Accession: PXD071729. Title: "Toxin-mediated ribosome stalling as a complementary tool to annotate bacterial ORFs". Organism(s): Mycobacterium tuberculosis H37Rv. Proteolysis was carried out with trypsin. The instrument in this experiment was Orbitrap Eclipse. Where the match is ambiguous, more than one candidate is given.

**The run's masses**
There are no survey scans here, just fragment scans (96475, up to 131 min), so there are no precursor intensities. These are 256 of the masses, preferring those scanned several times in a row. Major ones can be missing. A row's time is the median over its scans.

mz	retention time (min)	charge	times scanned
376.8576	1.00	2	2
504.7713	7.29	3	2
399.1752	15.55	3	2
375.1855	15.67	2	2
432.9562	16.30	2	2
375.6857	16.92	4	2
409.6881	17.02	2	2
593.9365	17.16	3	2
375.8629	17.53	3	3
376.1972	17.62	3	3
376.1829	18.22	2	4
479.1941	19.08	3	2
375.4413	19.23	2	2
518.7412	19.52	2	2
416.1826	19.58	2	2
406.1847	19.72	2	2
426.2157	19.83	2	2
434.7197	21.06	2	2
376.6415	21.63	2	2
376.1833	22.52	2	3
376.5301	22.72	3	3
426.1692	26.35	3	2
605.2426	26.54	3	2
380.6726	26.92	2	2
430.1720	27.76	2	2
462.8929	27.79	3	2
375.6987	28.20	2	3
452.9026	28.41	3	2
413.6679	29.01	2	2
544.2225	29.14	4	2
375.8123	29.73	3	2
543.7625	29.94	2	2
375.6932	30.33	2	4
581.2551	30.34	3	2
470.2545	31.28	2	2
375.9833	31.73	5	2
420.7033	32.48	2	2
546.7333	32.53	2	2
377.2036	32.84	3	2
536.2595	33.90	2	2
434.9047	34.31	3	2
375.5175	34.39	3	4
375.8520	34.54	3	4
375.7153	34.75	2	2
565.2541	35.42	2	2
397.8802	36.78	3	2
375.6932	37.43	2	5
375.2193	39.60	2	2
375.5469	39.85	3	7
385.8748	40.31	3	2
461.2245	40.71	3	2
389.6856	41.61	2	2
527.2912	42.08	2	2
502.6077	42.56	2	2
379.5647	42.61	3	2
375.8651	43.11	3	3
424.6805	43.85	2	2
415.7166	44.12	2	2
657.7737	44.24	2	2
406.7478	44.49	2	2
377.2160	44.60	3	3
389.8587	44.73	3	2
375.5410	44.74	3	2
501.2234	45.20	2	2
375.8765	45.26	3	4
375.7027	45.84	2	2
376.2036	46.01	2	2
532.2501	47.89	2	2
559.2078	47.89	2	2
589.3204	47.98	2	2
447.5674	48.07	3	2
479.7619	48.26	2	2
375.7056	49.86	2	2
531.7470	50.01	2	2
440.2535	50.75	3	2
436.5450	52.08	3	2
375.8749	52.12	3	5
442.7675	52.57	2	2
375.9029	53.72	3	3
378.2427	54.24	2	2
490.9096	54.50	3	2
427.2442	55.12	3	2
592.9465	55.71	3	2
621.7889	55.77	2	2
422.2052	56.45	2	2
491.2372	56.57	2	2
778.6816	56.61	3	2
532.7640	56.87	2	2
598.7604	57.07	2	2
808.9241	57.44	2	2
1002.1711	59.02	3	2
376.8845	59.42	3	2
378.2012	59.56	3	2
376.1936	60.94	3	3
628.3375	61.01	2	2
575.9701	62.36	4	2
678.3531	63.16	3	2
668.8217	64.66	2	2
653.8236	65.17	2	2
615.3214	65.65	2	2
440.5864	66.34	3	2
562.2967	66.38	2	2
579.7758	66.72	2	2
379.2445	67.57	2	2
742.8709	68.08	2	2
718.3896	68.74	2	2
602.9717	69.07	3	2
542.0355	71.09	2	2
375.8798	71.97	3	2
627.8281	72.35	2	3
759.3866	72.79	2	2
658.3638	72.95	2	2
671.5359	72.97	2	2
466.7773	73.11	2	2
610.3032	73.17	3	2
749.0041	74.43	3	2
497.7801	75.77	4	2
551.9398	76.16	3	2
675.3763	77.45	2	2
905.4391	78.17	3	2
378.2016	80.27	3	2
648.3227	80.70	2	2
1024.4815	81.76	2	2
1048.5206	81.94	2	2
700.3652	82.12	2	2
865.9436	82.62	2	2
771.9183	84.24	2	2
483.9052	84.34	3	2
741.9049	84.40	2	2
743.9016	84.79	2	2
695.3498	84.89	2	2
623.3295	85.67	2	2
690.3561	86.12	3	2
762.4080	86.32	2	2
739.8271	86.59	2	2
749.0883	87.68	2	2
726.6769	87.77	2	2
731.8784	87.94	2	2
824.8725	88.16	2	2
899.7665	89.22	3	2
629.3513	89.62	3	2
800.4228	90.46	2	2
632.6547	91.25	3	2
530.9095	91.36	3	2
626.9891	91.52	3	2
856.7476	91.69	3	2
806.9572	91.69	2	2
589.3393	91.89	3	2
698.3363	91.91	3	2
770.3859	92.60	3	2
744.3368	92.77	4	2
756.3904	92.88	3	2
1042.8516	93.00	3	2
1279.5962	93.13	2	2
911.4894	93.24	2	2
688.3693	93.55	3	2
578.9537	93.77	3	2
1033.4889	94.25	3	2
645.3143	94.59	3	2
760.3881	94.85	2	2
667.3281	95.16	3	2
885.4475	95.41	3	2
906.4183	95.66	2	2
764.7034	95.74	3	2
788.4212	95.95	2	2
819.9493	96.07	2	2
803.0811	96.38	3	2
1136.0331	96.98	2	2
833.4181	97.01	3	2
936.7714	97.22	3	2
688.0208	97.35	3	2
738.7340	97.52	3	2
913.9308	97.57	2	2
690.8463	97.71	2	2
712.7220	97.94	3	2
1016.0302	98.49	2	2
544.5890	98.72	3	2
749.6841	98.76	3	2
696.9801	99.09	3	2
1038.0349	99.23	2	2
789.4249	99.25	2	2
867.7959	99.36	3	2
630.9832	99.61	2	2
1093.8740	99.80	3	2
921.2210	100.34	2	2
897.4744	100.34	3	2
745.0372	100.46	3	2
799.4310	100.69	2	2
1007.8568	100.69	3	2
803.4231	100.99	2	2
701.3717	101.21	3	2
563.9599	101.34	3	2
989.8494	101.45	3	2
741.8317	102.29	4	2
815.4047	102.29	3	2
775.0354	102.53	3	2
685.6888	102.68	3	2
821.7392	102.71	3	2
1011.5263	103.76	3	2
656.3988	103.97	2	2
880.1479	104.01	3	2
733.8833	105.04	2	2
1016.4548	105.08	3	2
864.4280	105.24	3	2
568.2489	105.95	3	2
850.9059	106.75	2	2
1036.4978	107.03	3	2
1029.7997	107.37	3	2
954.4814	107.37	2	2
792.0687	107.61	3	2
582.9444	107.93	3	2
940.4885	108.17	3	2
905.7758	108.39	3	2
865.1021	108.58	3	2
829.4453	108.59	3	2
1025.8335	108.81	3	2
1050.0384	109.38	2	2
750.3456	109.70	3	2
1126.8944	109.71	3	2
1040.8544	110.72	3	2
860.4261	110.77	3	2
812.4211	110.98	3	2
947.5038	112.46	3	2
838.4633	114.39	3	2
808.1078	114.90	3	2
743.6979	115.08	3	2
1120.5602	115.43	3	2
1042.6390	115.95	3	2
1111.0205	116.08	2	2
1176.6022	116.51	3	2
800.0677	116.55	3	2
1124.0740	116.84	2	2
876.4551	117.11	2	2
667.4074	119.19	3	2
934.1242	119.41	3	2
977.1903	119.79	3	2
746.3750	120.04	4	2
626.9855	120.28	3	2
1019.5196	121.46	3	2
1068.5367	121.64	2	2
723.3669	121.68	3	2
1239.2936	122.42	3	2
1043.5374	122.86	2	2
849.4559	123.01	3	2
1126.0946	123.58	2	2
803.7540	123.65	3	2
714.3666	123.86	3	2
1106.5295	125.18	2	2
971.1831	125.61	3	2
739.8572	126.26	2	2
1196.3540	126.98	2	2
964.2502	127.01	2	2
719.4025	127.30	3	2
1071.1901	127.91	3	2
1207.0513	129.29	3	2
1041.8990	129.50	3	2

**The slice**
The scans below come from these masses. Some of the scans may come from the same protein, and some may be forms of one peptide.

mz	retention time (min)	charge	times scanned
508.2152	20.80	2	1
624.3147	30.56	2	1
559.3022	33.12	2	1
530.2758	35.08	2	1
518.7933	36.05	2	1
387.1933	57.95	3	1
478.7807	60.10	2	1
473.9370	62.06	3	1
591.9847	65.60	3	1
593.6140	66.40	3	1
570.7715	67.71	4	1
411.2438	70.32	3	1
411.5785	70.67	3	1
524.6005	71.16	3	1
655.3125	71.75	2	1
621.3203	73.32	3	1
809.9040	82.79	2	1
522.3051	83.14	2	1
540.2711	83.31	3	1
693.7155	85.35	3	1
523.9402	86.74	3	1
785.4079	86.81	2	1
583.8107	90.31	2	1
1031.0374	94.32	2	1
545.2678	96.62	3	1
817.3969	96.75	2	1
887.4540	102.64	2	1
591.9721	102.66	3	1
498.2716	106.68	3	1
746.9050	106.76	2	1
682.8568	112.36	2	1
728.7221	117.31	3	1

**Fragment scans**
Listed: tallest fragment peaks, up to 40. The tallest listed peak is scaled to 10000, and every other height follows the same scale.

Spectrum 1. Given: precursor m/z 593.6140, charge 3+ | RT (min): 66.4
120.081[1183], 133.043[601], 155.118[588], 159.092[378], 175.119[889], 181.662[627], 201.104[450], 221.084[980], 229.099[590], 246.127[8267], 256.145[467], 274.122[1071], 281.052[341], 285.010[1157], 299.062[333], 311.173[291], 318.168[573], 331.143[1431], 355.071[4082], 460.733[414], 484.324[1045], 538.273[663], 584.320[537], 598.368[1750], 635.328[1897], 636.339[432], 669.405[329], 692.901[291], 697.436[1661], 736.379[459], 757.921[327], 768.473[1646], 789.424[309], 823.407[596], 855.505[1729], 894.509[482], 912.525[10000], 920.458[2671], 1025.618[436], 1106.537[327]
Proposed sequence: AAFDNGPWPSTPPHER (90%)
From: Probable aldehyde dehydrogenase (Rv0223c, I6X8S7)
Annotation: 920.458 y8, 635.328 y5, 120.081 immonium F, 175.119 y1, 538.273 y4, 823.407 y7, 318.168 y5^2, 736.379 y6, 460.733 y8^2, 159.092 immonium W, 1106.537 y9
Likely co-fragmented peptide: C[Carbamidomethyl]LGSAVNPVLR (2+), giving 274.122 b2, 331.143 b3, 484.324 y4, 598.368 y5, 697.436 y6, 768.473 y7, 855.505 y8, 912.525 y9, 1025.618 y10

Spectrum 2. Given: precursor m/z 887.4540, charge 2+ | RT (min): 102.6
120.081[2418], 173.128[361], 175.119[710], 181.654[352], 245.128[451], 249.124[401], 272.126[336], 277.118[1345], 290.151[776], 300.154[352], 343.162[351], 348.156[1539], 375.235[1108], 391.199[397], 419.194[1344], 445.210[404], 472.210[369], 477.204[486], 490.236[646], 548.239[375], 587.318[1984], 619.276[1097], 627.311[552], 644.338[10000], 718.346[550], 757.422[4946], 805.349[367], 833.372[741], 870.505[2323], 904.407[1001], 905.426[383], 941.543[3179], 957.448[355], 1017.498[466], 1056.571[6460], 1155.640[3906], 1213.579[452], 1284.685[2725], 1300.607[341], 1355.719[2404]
Proposed sequence: AAFEAEVDALIGPDVTR (99%)
From: Conserved protein (dapE2, L7N684)
Annotation: 644.338 y6, 1056.571 y10, 757.422 y7, 1155.640 y11, 941.543 y9, 1284.685 y12, 120.081 immonium F, 1355.719 y13, 870.505 y8, 587.318 y5, 348.156 int(AFE), 277.118 int(FE), 419.194 b4, 375.235 y3, 619.276 b6, 904.407 b9, 290.151 b3, 833.372 b8, 175.119 y1, 490.236 b5, 627.311 y6-NH3, 718.346 b7, 1017.498 b10, 249.124 int(FE-CO), 391.199 a4, 300.154 int(AEV)

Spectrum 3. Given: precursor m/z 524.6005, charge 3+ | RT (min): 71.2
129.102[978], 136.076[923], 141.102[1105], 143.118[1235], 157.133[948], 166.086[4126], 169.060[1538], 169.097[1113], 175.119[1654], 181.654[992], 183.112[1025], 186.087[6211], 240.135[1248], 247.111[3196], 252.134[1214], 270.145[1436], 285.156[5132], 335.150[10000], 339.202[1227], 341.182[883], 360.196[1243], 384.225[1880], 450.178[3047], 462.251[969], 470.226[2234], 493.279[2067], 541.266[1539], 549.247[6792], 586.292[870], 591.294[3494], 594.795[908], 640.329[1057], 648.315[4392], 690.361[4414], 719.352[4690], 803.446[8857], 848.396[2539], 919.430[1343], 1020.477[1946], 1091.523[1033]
Proposed sequence: ANVVPATAEAVVDC[Carbamidomethyl]R (99%)
From: Conserved protein (dapE2, L7N684)
Annotation: 335.150 y2, 549.247 y4, 186.087 b2, 285.156 b3, 719.352 y6, 648.315 y5, 450.178 y3, 848.396 y7, 470.226 int(PATAE), 1020.477 y9, 384.225 b4, 175.119 y1, 541.266 int(PATAEA), 169.060 b2-NH3, 270.145 int(PAT), 919.430 y8, 252.134 int(PAT-H2O), 169.097 int(PA), 141.102 int(PA-CO), 1091.523 y10, 594.795 y11^2, 341.182 int(PATA)
Likely co-fragmented peptide: VM[Oxidation]LVEVMGR (2+), giving 247.111 b2, 360.196 b3, 462.251 y4, 591.294 y5, 690.361 y6, 803.446 y7

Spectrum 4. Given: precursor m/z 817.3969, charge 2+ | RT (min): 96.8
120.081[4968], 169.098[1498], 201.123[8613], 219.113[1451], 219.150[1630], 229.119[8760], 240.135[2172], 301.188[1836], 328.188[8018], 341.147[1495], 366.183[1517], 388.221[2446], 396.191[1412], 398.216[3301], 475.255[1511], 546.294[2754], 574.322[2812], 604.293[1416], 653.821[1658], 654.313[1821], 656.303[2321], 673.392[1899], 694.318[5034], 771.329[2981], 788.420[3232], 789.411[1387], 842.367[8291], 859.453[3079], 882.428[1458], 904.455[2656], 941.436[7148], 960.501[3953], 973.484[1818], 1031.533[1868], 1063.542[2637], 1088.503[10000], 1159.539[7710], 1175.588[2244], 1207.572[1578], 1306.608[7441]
Proposed sequence: DLVFAFVADEEHGGK (99%)
From: Conserved protein (dapE2, L7N684)
Annotation: 1088.503 y10, 229.119 b2, 201.123 a2, 842.367 y8, 328.188 b3, 1159.539 y11, 1306.608 y12, 941.436 y9, 120.081 immonium F, 398.216 y4, 771.329 y7, 546.294 b5, 656.303 y6, 366.183 int(FAF), 475.255 b4, 219.113 int(FA)
Likely co-fragmented peptide: AAEHGDLPLSFSVTNIQPAAAGSATADVSVSGPK (4+), giving 301.188 y3, 388.221 y4, 574.322 y6, 673.392 y7, 694.318 b7, 788.420 y8, 859.453 y9, 904.455 b9, 960.501 y10, 1175.588 y13

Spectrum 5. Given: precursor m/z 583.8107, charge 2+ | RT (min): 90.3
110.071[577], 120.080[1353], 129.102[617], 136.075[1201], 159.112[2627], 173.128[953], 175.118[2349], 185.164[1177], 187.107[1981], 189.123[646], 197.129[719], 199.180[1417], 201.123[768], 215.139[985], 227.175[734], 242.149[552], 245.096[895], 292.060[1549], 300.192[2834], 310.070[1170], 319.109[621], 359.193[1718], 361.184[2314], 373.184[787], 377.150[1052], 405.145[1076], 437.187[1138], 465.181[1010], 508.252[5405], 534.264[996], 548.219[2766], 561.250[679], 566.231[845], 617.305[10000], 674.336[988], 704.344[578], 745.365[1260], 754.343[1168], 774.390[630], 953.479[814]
Proposed sequence: SVLLPM[Oxidation]GYTVA (65%)
From: Probable aldehyde dehydrogenase (Rv0223c, I6X8S7), if the peptide is right
Annotation: 300.192 b3, 159.112 a2, 187.107 b2, 136.075 immonium Y, 754.343 y7, 189.123 y2

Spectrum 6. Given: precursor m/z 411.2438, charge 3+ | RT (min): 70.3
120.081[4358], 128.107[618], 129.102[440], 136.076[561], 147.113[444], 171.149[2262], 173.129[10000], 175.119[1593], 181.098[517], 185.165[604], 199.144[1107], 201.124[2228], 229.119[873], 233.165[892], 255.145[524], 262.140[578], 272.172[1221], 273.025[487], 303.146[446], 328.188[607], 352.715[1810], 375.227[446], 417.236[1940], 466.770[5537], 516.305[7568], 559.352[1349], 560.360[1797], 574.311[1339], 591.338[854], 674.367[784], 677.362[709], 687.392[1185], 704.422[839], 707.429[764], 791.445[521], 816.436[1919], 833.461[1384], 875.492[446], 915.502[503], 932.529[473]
Proposed sequence: SLVVEIYRPR (99%)
From: Uncharacterized protein (Rv2137c, O06238)
Annotation: 173.129 a2, 516.305 y8^2, 466.770 y7^2, 171.149 int(VV-CO), 201.124 b2, 417.236 y6^2, 816.436 y6-NH3, 352.715 y5^2, 175.119 y1, 833.461 y6, 574.311 y4-NH3, 272.172 y2, 687.392 y5-NH3, 199.144 int(VV), 229.119 int(VE), 591.338 y4, 704.422 y5, 328.188 int(VVE), 136.076 immonium Y, 255.145 y2-NH3, 915.502 y7-NH3, 932.529 y7

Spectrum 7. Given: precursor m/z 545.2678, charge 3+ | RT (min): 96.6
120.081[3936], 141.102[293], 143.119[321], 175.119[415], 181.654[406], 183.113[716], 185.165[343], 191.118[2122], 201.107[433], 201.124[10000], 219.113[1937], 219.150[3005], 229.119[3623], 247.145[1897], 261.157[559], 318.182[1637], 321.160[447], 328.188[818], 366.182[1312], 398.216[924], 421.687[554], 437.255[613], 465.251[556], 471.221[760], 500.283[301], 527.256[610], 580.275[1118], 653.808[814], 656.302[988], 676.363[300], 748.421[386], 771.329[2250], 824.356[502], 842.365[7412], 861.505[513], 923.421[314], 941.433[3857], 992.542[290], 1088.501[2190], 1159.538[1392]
Same neutral mass as scan 4, at another charge and at about the same time. Shared peaks include that scan's b3, y4, y6, y7, y8, y9, y10 and y11.
Proposed sequence: DLVFAFVADEEHGGK (99%)
From: Conserved protein (dapE2, L7N684)
Annotation: 201.124 a2, 842.365 y8, 120.081 immonium F, 941.433 y9, 229.119 b2, 219.150 int(VF-CO), 771.329 y7, 1088.501 y10, 191.118 int(FA-CO), 219.113 int(FA), 247.145 int(VF), 318.182 int(VFA), 1159.538 y11, 366.182 int(FAF), 580.275 y11^2, 656.302 y6, 398.216 y4, 328.188 b3, 653.808 y12^2, 471.221 y9^2, 527.256 y5, 261.157 y3, 465.251 int(VFAF), 421.687 y8^2, 824.356 y8-H2O, 923.421 y9-H2O

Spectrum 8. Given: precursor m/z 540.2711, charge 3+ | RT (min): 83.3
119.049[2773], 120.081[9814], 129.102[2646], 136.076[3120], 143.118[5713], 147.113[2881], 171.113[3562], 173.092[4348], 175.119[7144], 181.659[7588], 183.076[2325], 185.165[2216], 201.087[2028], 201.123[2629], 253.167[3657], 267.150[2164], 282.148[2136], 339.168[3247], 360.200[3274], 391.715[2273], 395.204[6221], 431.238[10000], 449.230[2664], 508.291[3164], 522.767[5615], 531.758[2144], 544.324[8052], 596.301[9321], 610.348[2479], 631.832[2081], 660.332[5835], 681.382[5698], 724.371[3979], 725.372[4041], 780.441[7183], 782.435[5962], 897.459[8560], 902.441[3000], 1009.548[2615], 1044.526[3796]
Proposed sequence: EAVGAFFDTHIAANR (99%)
From: Conserved protein (Rv0760c, I6WZD7)
Annotation: 431.238 y4, 120.081 immonium F, 596.301 y10^2, 897.459 y8, 544.324 y5, 175.119 y1, 782.435 y7, 660.332 y12^2, 143.118 int(AV-CO), 681.382 y6, 522.767 y9^2, 173.092 a2, 1044.526 y9, 171.113 int(AV), 360.200 y3, 339.168 b4-H2O, 449.230 y8^2, 183.076 b2-H2O, 391.715 y7^2, 282.148 b3-H2O, 201.087 b2

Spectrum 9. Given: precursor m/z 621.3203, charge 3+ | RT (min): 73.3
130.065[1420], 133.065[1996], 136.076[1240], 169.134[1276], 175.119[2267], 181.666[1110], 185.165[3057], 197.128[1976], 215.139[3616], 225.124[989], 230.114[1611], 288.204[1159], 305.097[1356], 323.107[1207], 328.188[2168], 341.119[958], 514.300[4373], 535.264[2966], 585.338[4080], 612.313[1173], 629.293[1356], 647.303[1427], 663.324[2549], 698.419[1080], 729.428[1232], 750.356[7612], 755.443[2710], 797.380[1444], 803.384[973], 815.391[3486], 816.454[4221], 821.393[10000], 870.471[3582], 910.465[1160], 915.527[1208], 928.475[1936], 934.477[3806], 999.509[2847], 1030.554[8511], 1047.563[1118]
Proposed sequence: TQTTQSPALIASQSSWR (99%)
From: Conserved protein (Rv0760c, I6WZD7)
Annotation: 821.393 y7, 750.356 y6, 934.477 y8, 815.391 b8, 535.264 y4, 663.324 y5, 175.119 y1, 928.475 b9, 230.114 b2, 797.380 b8-H2O, 647.303 b6, 629.293 b6-H2O, 910.465 b9-H2O, 1047.563 y9, 803.384 y7-H2O
Likely co-fragmented peptide: LVDVSQDVIVR (2+), giving 328.188 b3, 729.428 y6, 915.527 y8, 1030.554 y9

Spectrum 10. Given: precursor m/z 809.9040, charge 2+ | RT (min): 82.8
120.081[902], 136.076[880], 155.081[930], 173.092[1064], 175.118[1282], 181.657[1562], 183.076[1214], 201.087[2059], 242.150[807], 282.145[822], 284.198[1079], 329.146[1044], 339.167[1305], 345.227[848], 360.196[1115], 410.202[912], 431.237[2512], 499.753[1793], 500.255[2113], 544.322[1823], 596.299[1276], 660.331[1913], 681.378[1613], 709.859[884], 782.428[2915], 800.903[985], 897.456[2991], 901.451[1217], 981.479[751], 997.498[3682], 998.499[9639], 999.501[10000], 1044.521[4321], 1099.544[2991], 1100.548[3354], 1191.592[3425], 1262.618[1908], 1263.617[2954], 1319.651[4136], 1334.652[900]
The same neutral mass as scan 8, at another charge. The peaks in common include that scan's y4, y5, y6, y7, y8, y9, y10^2 and y12^2.
Proposed sequence: EAVGAFFDTHIAANR (99%)
From: Conserved protein (Rv0760c, I6WZD7)
Annotation: 1044.521 y9, 1319.651 y12, 1191.592 y10, 897.456 y8, 1263.617 y11+i, 782.428 y7, 431.237 y4, 201.087 b2, 660.331 y12^2, 1262.618 y11, 544.322 y5, 681.378 y6, 339.167 b4-H2O, 175.118 y1, 596.299 y10^2, 183.076 b2-H2O, 360.196 y3, 173.092 a2, 800.903 p-H2O^2, 410.202 b5-H2O, 120.081 immonium F, 709.859 y13^2, 282.145 b3-H2O

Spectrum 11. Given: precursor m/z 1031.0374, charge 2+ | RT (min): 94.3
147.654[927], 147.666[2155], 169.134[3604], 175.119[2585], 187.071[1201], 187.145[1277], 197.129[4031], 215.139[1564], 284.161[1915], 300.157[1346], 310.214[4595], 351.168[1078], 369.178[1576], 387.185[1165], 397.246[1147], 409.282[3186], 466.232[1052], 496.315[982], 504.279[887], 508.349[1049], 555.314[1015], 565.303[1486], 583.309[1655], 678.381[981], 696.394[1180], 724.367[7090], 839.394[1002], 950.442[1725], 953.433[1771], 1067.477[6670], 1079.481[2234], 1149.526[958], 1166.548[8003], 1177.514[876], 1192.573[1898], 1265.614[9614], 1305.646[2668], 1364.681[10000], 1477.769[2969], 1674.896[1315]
Proposed sequence: EGLSPVIVVVNNDGYTVER with an M+1 precursor (90%)
From: Alpha-keto-acid decarboxylase (kdc, P9WG37)
Annotation: 1364.681 y12, 1265.614 y11, 1166.548 y10, 724.367 y6, 1067.477 y9, 310.214 int(PVI), 197.129 int(PV), 169.134 int(PV-CO), 409.282 int(PVIV), 1477.769 y13, 175.119 y1, 284.161 int(SPV), 953.433 y8, 583.309 b6, 369.178 b4-H2O, 565.303 b6-H2O, 300.157 b3, 187.071 b2, 696.394 b7, 387.185 b4, 397.246 int(LSPV), 466.232 b5-H2O, 508.349 int(PVIVV), 555.314 a6, 839.394 y7, 678.381 b7-H2O, 1149.526 y10-NH3, 504.279 y4

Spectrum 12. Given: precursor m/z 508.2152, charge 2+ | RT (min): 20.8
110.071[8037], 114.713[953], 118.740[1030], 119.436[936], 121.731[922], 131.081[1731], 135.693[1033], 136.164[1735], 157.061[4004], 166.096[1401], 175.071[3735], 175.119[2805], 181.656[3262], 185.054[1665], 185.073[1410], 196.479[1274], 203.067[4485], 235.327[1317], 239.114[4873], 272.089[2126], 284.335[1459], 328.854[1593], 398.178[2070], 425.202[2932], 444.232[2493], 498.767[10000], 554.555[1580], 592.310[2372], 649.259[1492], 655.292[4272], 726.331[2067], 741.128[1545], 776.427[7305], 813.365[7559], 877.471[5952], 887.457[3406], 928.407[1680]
Proposed sequence: SDSATEYDK (99%)
From: Probable aldehyde dehydrogenase (Rv0223c, I6X8S7)
Annotation: 813.365 y7, 203.067 b2, 655.292 y5, 175.071 a2, 425.202 y3, 272.089 b3-H2O, 398.178 y7-H2O^2, 726.331 y6, 185.054 b2-H2O

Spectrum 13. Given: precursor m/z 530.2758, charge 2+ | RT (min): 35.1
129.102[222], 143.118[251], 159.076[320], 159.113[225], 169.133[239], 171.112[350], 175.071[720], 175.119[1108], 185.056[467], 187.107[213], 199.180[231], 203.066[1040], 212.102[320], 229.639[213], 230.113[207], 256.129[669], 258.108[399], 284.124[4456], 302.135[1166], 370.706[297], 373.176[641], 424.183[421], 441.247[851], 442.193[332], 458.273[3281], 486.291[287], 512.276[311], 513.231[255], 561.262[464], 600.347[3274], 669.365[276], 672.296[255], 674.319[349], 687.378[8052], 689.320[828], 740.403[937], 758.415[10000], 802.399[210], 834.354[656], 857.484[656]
Proposed sequence: DSVASAAPVSR (99%)
From: Uncharacterized protein (Rv2137c, O06238)
Annotation: 758.415 y8, 687.378 y7, 284.124 b3-H2O, 458.273 y4, 600.347 y6, 302.135 b3, 175.119 y1, 203.066 b2, 740.403 y8-H2O, 441.247 y4-NH3, 175.071 a2, 857.484 y9, 185.056 b2-H2O, 171.112 int(VA), 442.193 b5-H2O, 159.076 int(AS), 212.102 int(ASA-H2O), 370.706 y8-H2O^2, 669.365 y7-H2O, 513.231 b6-H2O, 143.118 int(VA-CO), 159.113 int(SV-CO), 187.107 int(SV), 230.113 int(ASA)

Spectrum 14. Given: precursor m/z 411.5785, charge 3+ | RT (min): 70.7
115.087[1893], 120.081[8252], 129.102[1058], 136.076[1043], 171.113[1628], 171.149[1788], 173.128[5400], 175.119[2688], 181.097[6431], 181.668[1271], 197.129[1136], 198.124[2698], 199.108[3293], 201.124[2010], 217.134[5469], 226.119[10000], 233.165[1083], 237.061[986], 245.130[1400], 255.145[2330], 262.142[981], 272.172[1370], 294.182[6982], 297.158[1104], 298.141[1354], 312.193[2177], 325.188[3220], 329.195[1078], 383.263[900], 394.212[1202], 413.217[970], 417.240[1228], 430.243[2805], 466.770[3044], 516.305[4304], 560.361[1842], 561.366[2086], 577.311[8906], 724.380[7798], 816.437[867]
Proposed sequence: SLVVEIYRPR with an M+1 precursor (99%)
From: Uncharacterized protein (Rv2137c, O06238)
Annotation: 173.128 a2, 516.305 y8^2, 466.770 y7^2, 175.119 y1, 255.145 y2-NH3, 201.124 b2, 272.172 y2, 417.240 y6^2, 136.076 immonium Y, 816.437 y6-NH3

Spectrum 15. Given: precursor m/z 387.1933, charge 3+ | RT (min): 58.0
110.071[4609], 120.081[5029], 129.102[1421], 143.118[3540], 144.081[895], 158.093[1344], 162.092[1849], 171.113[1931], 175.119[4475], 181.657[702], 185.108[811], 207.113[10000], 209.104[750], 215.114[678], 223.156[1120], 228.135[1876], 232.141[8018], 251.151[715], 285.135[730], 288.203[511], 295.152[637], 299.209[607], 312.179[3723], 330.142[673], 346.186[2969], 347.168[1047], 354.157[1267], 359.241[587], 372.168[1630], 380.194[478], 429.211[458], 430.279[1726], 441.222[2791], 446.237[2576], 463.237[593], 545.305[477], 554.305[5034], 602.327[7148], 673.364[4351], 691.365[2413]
Proposed sequence: SFSFHIEHR (99%)
From: Uncharacterized protein (Rv2137c, O06238)
Annotation: 207.113 a2, 554.305 y4, 120.081 immonium F, 110.071 immonium H, 175.119 y1, 312.179 y2, 346.186 y5^2, 441.222 y3, 691.365 y5, 372.168 int(SFH), 158.093 y1-NH3, 354.157 int(SFH-H2O), 223.156 int(HI-CO), 285.135 int(FH), 251.151 int(HI), 295.152 y2-NH3, 463.237 y7^2, 380.194 int(HIE)

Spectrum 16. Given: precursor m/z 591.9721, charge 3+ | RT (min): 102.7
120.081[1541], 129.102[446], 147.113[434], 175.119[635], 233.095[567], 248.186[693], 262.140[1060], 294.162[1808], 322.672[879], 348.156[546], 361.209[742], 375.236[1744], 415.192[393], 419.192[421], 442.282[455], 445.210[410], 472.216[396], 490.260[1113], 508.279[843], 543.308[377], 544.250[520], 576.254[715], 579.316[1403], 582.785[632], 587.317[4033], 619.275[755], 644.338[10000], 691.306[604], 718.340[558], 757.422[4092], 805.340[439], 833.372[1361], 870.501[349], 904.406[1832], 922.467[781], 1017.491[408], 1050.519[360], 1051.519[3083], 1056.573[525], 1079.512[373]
The same neutral mass as scan 2, in a different charge state and at about the same time. Shared peaks include that scan's b10, y1, y3, y5, y6, y7, y8 and y10.
Proposed sequence: AAFEAEVDALIGPDVTR (99%)
From: Conserved protein (dapE2, L7N684)
Annotation: 644.338 y6, 757.422 y7, 587.317 y5, 904.406 b9, 294.162 y5^2, 375.236 y3, 120.081 immonium F, 833.372 b8, 490.260 y4, 322.672 y6^2, 619.275 b6, 175.119 y1, 718.340 b7, 348.156 int(AFE), 1056.573 y10, 419.192 b4, 1017.491 b10, 472.216 b5-H2O, 870.501 y8

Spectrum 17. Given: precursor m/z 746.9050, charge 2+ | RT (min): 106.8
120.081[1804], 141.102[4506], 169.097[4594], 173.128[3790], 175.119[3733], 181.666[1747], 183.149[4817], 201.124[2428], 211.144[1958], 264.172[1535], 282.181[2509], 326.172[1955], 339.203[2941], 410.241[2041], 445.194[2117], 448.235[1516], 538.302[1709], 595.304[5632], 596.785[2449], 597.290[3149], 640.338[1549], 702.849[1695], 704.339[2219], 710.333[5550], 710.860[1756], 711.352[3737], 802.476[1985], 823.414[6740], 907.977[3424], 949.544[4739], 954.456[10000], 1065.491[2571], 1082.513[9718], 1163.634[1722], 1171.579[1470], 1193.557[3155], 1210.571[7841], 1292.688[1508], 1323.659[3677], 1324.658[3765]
Proposed sequence: SLEDVFLDLTGRK (90%)
From: Probable unidentified antibiotic-transport ATP-binding protein ABC transporter (Rv1458c, O53149)
Annotation: 949.544 y8, 173.128 a2, 201.124 b2, 445.194 b4, 802.476 y7, 120.081 immonium F, 1163.634 y10, 1292.688 y11
Likely co-fragmented peptide: APIQQMIDFMAAR (2+), giving 169.097 b2, 175.119 y1, 282.181 b3, 410.241 b4, 448.235 y4, 538.302 b5, 595.304 y5, 710.333 y6, 823.414 y7, 954.456 y8, 1082.513 y9, 1210.571 y10, 1323.659 y11

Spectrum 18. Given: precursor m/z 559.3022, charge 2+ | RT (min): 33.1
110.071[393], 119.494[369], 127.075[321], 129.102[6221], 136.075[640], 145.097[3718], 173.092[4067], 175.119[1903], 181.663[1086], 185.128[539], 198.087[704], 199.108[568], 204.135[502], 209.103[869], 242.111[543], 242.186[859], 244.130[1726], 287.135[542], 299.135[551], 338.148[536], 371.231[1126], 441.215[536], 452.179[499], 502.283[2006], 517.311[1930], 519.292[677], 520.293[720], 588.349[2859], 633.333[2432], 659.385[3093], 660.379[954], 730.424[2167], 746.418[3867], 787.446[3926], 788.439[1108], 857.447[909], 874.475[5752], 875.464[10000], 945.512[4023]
Proposed sequence: TAASGAAATAAVR (99%)
From: Acyl-CoA dehydrogenase FadE34 (fadE34, P96855)
Annotation: 874.475 y10, 173.092 b2, 945.512 y11, 787.446 y9, 145.097 a2, 659.385 y7, 588.349 y6, 730.424 y8, 517.311 y5, 175.119 y1, 244.130 b3, 857.447 y10-NH3, 287.135 int(AASG), 441.215 b6-H2O

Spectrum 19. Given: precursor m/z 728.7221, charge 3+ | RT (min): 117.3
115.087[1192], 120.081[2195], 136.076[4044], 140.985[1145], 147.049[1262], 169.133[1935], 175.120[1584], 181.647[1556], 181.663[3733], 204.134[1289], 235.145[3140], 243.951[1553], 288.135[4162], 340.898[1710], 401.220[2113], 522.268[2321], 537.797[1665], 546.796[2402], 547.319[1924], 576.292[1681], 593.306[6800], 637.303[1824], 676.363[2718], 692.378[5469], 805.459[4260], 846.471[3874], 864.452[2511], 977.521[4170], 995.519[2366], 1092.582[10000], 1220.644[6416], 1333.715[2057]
Proposed sequence: none found

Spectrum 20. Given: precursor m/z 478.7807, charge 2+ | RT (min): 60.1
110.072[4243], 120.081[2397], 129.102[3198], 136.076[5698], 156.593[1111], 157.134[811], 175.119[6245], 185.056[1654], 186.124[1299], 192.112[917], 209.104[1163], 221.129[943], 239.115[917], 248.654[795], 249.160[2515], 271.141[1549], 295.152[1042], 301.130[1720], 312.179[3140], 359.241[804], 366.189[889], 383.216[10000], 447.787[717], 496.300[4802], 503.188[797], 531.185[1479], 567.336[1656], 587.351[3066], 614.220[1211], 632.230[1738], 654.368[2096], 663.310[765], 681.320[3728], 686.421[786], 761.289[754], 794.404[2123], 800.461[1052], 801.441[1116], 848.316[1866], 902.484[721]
Proposed sequence: GVNVGGVNLK (90%)
From: DUF1697 domain-containing protein (Rv1154c, O06552)
Annotation: 129.102 a2, 587.351 y6, 271.141 b3, 800.461 y8, 686.421 y7
Likely co-fragmented peptide: DDYHTFSALAHR (3+), giving 175.119 y1, 312.179 y2, 383.216 y3, 496.300 y4, 531.185 b4, 567.336 y5, 632.230 b5, 654.368 y6, 801.441 y7, 902.484 y8

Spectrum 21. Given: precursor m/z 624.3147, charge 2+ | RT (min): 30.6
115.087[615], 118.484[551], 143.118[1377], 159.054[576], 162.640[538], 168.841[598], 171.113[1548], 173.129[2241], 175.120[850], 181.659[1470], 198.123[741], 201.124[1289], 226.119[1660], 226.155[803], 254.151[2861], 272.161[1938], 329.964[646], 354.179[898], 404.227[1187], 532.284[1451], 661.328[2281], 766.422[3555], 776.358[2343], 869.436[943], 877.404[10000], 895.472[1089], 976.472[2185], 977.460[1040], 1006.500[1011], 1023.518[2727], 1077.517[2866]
Proposed sequence: VATVTDEQSAAR (99%)
From: Acyl-CoA dehydrogenase FadE34 (fadE34, P96855)
Annotation: 877.404 y8, 1077.517 y10, 254.151 b3-H2O, 776.358 y7, 661.328 y6, 173.129 int(TV-CO), 976.472 y9, 272.161 b3, 171.113 b2, 532.284 y5, 143.118 a2, 201.124 int(TV), 404.227 y4, 175.120 y1

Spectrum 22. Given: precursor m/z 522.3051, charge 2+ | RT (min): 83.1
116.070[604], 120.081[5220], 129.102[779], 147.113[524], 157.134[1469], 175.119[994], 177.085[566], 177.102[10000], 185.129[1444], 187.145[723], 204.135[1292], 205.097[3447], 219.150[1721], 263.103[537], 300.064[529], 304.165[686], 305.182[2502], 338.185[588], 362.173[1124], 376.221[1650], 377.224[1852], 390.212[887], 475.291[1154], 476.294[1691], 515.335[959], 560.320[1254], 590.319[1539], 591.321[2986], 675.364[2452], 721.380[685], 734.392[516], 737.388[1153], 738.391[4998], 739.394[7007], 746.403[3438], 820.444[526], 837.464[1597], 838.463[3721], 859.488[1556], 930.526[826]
Proposed sequence: LALAC[Carbamidomethyl]ALVGR (99%)
From: Probable unidentified antibiotic-transport ATP-binding protein ABC transporter (Rv1458c, O53149)
Annotation: 746.403 y7, 675.364 y6, 859.488 y8, 157.134 a2, 185.129 b2, 175.119 y1, 515.335 y5, 930.526 y9, 338.185 y6^2

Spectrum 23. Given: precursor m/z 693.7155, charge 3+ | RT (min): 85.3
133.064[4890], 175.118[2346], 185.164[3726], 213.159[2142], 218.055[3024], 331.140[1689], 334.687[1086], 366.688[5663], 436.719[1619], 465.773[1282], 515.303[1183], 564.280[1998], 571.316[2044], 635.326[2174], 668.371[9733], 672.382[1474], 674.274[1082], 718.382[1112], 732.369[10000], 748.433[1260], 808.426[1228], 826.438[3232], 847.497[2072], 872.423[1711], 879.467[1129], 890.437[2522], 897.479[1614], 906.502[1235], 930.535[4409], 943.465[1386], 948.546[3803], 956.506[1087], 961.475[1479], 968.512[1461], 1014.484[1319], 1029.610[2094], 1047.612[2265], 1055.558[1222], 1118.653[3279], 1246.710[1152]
Proposed sequence: LVIIDHGVTVAAGTPAELM[Oxidation]R (99%)
From: Probable unidentified antibiotic-transport ATP-binding protein ABC transporter (Rv1458c, O53149)
Annotation: 732.369 y6, 668.371 y6-CH4SO, 366.688 y6^2, 930.535 b9-H2O, 948.546 b9, 185.164 a2, 1118.653 b11, 826.438 y8-CH4SO, 890.437 y8, 175.118 y1, 1047.612 b10, 213.159 b2, 1029.610 b10-H2O, 847.497 b8, 571.316 y5-CH4SO, 564.280 y4, 872.423 y8-H2O, 436.719 y8-H2O^2, 897.479 y9-CH4SO, 961.475 y9, 672.382 p-CH4SO^3, 968.512 y10-CH4SO, 943.465 y9-H2O, 465.773 b9-H2O^2, 748.433 b7, 515.303 b10-H2O^2, 1246.710 b13, 334.687 y6-CH4SO^2

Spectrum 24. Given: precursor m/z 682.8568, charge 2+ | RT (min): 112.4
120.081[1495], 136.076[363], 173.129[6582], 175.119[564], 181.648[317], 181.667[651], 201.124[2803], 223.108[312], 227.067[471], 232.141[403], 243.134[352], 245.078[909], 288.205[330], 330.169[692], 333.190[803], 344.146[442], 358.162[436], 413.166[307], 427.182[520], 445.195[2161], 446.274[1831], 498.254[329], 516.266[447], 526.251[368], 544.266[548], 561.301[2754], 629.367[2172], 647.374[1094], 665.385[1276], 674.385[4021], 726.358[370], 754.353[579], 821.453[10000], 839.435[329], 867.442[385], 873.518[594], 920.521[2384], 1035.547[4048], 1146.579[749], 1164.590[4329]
Against scan 17, this peptide measures about 128.10 Da lighter. Shared peaks include that scan's b2 and b4. Shifted by that mass: scan 17's y7 to 674.385 (y6 here), y8 to 821.453 (y7 here), y10 to 1035.547 (y9 here), y11 to 1164.590 (y10 here).
Proposed sequence: SLEDVFLDLTGR (99%)
From: Probable unidentified antibiotic-transport ATP-binding protein ABC transporter (Rv1458c, O53149)
Annotation: 821.453 y7, 173.129 a2, 1164.590 y10, 1035.547 y9, 674.385 y6, 201.124 b2, 561.301 y5, 920.521 y8, 445.195 b4, 446.274 y4, 120.081 immonium F, 245.078 int(ED), 333.190 y3, 1146.579 y10-H2O, 330.169 b3, 175.119 y1, 544.266 b5, 427.182 b4-H2O, 227.067 int(ED-H2O), 516.266 a5, 344.146 int(EDV), 358.162 int(LED), 232.141 y2, 526.251 b5-H2O, 243.134 int(LE)

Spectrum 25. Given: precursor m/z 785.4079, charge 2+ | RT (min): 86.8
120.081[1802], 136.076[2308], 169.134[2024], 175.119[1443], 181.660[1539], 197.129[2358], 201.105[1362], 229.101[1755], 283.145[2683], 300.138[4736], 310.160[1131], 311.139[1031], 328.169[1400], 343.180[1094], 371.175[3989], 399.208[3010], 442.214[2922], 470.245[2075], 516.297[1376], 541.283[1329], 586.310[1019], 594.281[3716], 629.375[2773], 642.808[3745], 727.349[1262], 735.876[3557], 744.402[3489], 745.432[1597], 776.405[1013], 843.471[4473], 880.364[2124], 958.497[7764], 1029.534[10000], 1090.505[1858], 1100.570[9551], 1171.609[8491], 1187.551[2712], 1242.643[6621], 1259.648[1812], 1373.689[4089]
Proposed sequence: VPMAAAADVDAAVAAAR (99%)
From: Probable aldehyde dehydrogenase (Rv0223c, I6X8S7)
Annotation: 1029.534 y11, 1100.570 y12, 1171.609 y13, 958.497 y10, 1242.643 y14, 300.138 int(PMA), 843.471 y9, 1373.689 y15, 371.175 int(PMAA), 735.876 y16^2, 744.402 y8, 399.208 b4, 442.214 int(PMAAA), 629.375 y7, 197.129 b2, 470.245 b5, 169.134 a2, 229.101 int(PM), 175.119 y1, 328.169 b3, 201.105 int(PM-CO), 541.283 b6, 727.349 b8, 310.160 b3-H2O, 586.310 y13^2, 776.405 p-H2O^2

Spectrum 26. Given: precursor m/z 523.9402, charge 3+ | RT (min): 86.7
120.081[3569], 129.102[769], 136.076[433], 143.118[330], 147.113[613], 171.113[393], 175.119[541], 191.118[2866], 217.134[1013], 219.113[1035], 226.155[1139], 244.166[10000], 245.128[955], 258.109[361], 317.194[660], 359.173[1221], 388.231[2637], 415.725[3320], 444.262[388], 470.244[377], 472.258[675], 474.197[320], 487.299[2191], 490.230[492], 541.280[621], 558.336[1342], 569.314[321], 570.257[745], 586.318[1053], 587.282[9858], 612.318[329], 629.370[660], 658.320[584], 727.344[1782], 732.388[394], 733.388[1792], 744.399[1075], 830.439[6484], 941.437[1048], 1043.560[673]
The same neutral mass as scan 25, in a different charge state and at about the same time. The peaks in common include scan 25's b5, b6, b8, y1, y7 and y8.
Proposed sequence: VPMAAAADVDAAVAAAR (99%)
From: Probable aldehyde dehydrogenase (Rv0223c, I6X8S7)
Annotation: 388.231 y4, 487.299 y5, 727.344 b8, 558.336 y6, 744.399 y8, 941.437 b10, 317.194 y3, 629.370 y7, 541.280 b6, 175.119 y1, 470.244 b5, 258.109 int(AAD), 612.318 b7

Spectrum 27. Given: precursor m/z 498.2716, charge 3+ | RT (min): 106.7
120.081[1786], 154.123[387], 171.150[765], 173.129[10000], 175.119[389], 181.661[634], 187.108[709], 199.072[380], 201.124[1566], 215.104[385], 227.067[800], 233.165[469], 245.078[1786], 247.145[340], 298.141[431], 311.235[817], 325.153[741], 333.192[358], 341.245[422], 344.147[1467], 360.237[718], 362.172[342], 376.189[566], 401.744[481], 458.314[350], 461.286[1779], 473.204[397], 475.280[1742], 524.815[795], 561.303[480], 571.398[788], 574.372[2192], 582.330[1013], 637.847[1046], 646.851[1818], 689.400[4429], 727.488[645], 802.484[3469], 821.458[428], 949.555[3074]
Same neutral mass as scan 17, at another charge and at about the same time. Shared peaks include that scan's b2, y7 and y8.
Proposed sequence: SLEDVFLDLTGRK (99%)
From: Probable unidentified antibiotic-transport ATP-binding protein ABC transporter (Rv1458c, O53149)
Annotation: 173.129 a2, 689.400 y6, 802.484 y7, 949.555 y8, 574.372 y5, 646.851 y11^2, 120.081 immonium F, 245.078 int(ED), 461.286 y4, 475.280 y8^2, 201.124 b2, 344.147 int(EDV), 637.847 y11-H2O^2, 582.330 y10^2, 227.067 int(ED-H2O), 524.815 y9^2, 360.237 y3, 187.108 int(DV-CO), 376.189 int(FLD), 401.744 y7^2, 215.104 int(DV), 362.172 int(DVF), 247.145 int(VF)

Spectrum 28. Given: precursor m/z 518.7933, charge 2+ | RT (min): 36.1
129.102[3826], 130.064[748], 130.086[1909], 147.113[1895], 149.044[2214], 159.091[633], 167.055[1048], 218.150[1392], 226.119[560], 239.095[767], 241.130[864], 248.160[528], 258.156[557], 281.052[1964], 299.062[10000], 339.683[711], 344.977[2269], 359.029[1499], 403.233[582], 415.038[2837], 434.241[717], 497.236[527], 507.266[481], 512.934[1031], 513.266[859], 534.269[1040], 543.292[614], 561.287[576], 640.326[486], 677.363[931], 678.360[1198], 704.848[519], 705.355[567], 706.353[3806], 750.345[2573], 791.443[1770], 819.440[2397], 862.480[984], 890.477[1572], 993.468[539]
Proposed sequence: TRVEGYIAK (99%)
From: Probable aldehyde dehydrogenase (Rv0223c, I6X8S7)
Annotation: 129.102 y1-H2O, 706.353 b6, 819.440 b7, 130.086 y1-NH3, 147.113 y1, 791.443 a7, 890.477 b8, 218.150 y2, 678.360 a6, 862.480 a8, 241.130 b2-NH3, 543.292 b5, 258.156 b2

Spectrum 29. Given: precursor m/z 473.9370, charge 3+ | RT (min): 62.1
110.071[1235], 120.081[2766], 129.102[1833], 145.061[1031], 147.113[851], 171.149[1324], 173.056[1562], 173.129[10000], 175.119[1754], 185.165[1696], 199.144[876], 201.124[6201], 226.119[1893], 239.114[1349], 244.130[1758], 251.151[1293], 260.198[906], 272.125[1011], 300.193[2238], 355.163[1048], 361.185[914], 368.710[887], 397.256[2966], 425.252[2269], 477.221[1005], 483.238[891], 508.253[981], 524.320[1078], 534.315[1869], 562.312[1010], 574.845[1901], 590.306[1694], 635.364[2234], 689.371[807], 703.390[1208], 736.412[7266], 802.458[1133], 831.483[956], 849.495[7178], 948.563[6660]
Proposed sequence: DGVTVVLTTHHLK (99%)
From: Probable unidentified antibiotic-transport ATP-binding protein ABC transporter (Rv1458c, O53149)
Annotation: 173.129 int(VT-CO), 736.412 y6, 849.495 y7, 948.563 y8, 201.124 int(VT), 397.256 y3, 425.252 y7^2, 300.193 int(VTV), 635.364 y5, 574.845 y10^2, 534.315 y4, 129.102 y1-H2O, 244.130 a3, 173.056 b2, 239.114 int(TH), 171.149 int(VV-CO), 251.151 int(HL), 110.071 immonium H, 524.320 y9^2, 355.163 b4-H2O, 145.061 a2, 272.125 b3, 477.221 int(TTHH), 831.483 y7-H2O, 260.198 y2, 368.710 y6^2, 199.144 int(VV), 147.113 y1

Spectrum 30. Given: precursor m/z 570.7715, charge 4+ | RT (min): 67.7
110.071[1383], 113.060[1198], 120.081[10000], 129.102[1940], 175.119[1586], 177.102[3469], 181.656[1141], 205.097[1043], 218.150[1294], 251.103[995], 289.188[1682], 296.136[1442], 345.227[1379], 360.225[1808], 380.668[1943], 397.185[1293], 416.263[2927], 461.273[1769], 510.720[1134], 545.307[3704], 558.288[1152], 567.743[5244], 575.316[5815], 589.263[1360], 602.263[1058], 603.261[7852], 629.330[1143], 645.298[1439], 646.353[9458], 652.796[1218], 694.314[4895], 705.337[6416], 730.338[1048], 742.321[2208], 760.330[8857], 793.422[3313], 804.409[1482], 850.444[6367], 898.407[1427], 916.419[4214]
Proposed sequence: AGHGSMVHDQNAVTAVC[Carbamidomethyl]EAVAR (90%)
From: Conserved protein (dapE2, L7N684)
Annotation: 603.261 b12^2, 705.337 y6, 567.743 b11^2, 694.314 b14-H2O^2, 545.307 y5, 416.263 y4, 175.119 y1, 804.409 y7, 110.071 immonium H, 345.227 y3, 652.796 b13^2, 510.720 b10^2
Likely co-fragmented peptide: TGHTTFDVGFANTAAAK (3+), giving 218.150 y2, 289.188 y3, 296.136 b3, 360.225 y4, 397.185 b4, 461.273 y5, 575.316 y6, 645.298 b6, 646.353 y7, 760.330 b7, 793.422 y8, 850.444 y9, 916.419 b9

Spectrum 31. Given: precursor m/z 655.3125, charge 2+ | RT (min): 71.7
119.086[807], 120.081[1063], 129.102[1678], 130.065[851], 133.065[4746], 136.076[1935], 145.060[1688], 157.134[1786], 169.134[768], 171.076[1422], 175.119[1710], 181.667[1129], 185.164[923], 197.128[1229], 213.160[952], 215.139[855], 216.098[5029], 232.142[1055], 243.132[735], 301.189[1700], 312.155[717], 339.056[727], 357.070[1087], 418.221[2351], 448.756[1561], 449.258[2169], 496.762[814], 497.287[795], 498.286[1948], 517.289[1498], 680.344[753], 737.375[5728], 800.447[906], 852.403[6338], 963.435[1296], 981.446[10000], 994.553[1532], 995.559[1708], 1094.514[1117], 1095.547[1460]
Proposed sequence: SGAIEDGYVWGR (99%)
From: Conserved protein (dapE2, L7N684)
Annotation: 981.446 y8, 852.403 y7, 737.375 y6, 216.098 b3, 418.221 y3, 136.076 immonium Y, 175.119 y1, 145.060 b2, 517.289 y4, 963.435 y8-H2O, 232.142 y2, 215.139 int(IE-CO), 243.132 int(IE)

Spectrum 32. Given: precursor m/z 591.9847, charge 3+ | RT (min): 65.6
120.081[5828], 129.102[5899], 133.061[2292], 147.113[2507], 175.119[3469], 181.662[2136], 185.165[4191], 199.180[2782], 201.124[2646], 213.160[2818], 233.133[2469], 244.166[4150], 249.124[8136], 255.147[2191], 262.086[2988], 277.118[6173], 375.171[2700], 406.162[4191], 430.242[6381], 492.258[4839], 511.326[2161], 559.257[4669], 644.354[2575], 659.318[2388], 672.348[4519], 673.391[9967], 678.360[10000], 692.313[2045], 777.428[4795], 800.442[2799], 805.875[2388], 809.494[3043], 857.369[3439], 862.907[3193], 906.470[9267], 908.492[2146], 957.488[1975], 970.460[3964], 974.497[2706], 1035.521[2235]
Proposed sequence: RAAEMLKPC[Carbamidomethyl]TLELGGK (80%)
From: Probable aldehyde dehydrogenase (Rv0223c, I6X8S7), if the peptide is right
Annotation: 129.102 y1-H2O, 559.257 b5, 672.348 b6, 800.442 b7, 974.497 y9, 644.354 a6, 147.113 y1
Likely co-fragmented peptide: FEEVSVGYPR (2+), giving 175.119 y1, 277.118 b2, 406.162 b3, 492.258 y4, 678.360 y6, 777.428 y7, 906.470 y8

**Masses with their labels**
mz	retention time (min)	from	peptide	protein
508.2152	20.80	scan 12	SDSATEYDK	Probable aldehyde dehydrogenase (I6X8S7)
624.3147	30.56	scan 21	VATVTDEQSAAR	fadE34
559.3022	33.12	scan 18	TAASGAAATAAVR	fadE34
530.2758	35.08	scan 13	DSVASAAPVSR	Uncharacterized protein (O06238)
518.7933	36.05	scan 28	TRVEGYIAK	Probable aldehyde dehydrogenase (I6X8S7)
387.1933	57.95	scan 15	SFSFHIEHR	Uncharacterized protein (O06238)
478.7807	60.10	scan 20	GVNVGGVNLK	DUF1697 domain-containing protein (O06552)
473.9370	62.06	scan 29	DGVTVVLTTHHLK	Probable unidentified antibiotic-transport ATP-binding protein ABC transporter (O53149)
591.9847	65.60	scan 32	RAAEMLKPC[Carbamidomethyl]TLELGGK (uncertain)	Probable aldehyde dehydrogenase (I6X8S7), if the peptide is right
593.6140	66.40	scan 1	AAFDNGPWPSTPPHER	Probable aldehyde dehydrogenase (I6X8S7)
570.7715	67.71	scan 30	AGHGSMVHDQNAVTAVC[Carbamidomethyl]EAVAR	dapE2
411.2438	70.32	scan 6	SLVVEIYRPR	Uncharacterized protein (O06238)
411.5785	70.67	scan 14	SLVVEIYRPR with an M+1 precursor	Uncharacterized protein (O06238)
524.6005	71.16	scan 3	ANVVPATAEAVVDC[Carbamidomethyl]R	dapE2
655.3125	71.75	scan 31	SGAIEDGYVWGR	dapE2
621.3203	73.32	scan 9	TQTTQSPALIASQSSWR	Conserved protein (I6WZD7)
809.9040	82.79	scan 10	EAVGAFFDTHIAANR	Conserved protein (I6WZD7)
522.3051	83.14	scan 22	LALAC[Carbamidomethyl]ALVGR	Probable unidentified antibiotic-transport ATP-binding protein ABC transporter (O53149)
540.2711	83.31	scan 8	EAVGAFFDTHIAANR	Conserved protein (I6WZD7)
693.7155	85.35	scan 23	LVIIDHGVTVAAGTPAELM[Oxidation]R	Probable unidentified antibiotic-transport ATP-binding protein ABC transporter (O53149)
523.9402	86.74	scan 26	VPMAAAADVDAAVAAAR	Probable aldehyde dehydrogenase (I6X8S7)
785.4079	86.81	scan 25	VPMAAAADVDAAVAAAR	Probable aldehyde dehydrogenase (I6X8S7)
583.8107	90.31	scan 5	SVLLPM[Oxidation]GYTVA (uncertain)	Probable aldehyde dehydrogenase (I6X8S7), if the peptide is right
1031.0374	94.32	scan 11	EGLSPVIVVVNNDGYTVER with an M+1 precursor	kdc
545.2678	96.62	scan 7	DLVFAFVADEEHGGK	dapE2
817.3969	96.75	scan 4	DLVFAFVADEEHGGK	dapE2
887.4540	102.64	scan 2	AAFEAEVDALIGPDVTR	dapE2
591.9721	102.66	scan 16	AAFEAEVDALIGPDVTR	dapE2
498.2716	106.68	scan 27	SLEDVFLDLTGRK	Probable unidentified antibiotic-transport ATP-binding protein ABC transporter (O53149)
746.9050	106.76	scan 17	SLEDVFLDLTGRK	Probable unidentified antibiotic-transport ATP-binding protein ABC transporter (O53149)
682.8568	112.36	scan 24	SLEDVFLDLTGR	Probable unidentified antibiotic-transport ATP-binding protein ABC transporter (O53149)
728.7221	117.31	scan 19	not assigned	-

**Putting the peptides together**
- Scans 1, 12, 25, 26 and 28: 4 peptides of Probable aldehyde dehydrogenase (Rv0223c, I6X8S7). These scans cover residues 2-10, 40-72 and 337-345 of its 487 residues. Scans 5 and 32 may belong here too.
- Scans 2, 3, 4, 7, 16, 30 and 31: 5 peptides of Conserved protein (dapE2, L7N684). These scans cover residues 106-117, 146-160, 222-243, 312-326 and 333-349 of its 448 residues.
- Scans 6, 13, 14 and 15: 3 peptides of Uncharacterized protein (Rv2137c, O06238). These scans cover residues 73-91 and 127-137 of its 137 residues.
- Scans 8, 9 and 10: 2 peptides of Conserved protein (Rv0760c, I6WZD7). These scans cover residues 2-18 and 58-72 of its 139 residues.
- Scans 17, 22, 23, 24, 27 and 29: 5 peptides of Probable unidentified antibiotic-transport ATP-binding protein ABC transporter (Rv1458c, O53149). These scans cover residues 146-155, 186-198, 207-226 and 298-310 of its 313 residues.
- Scans 18 and 21: 2 peptides of Acyl-CoA dehydrogenase FadE34 (fadE34, P96855). These scans cover residues 2-13 and 22-34 of its 711 residues.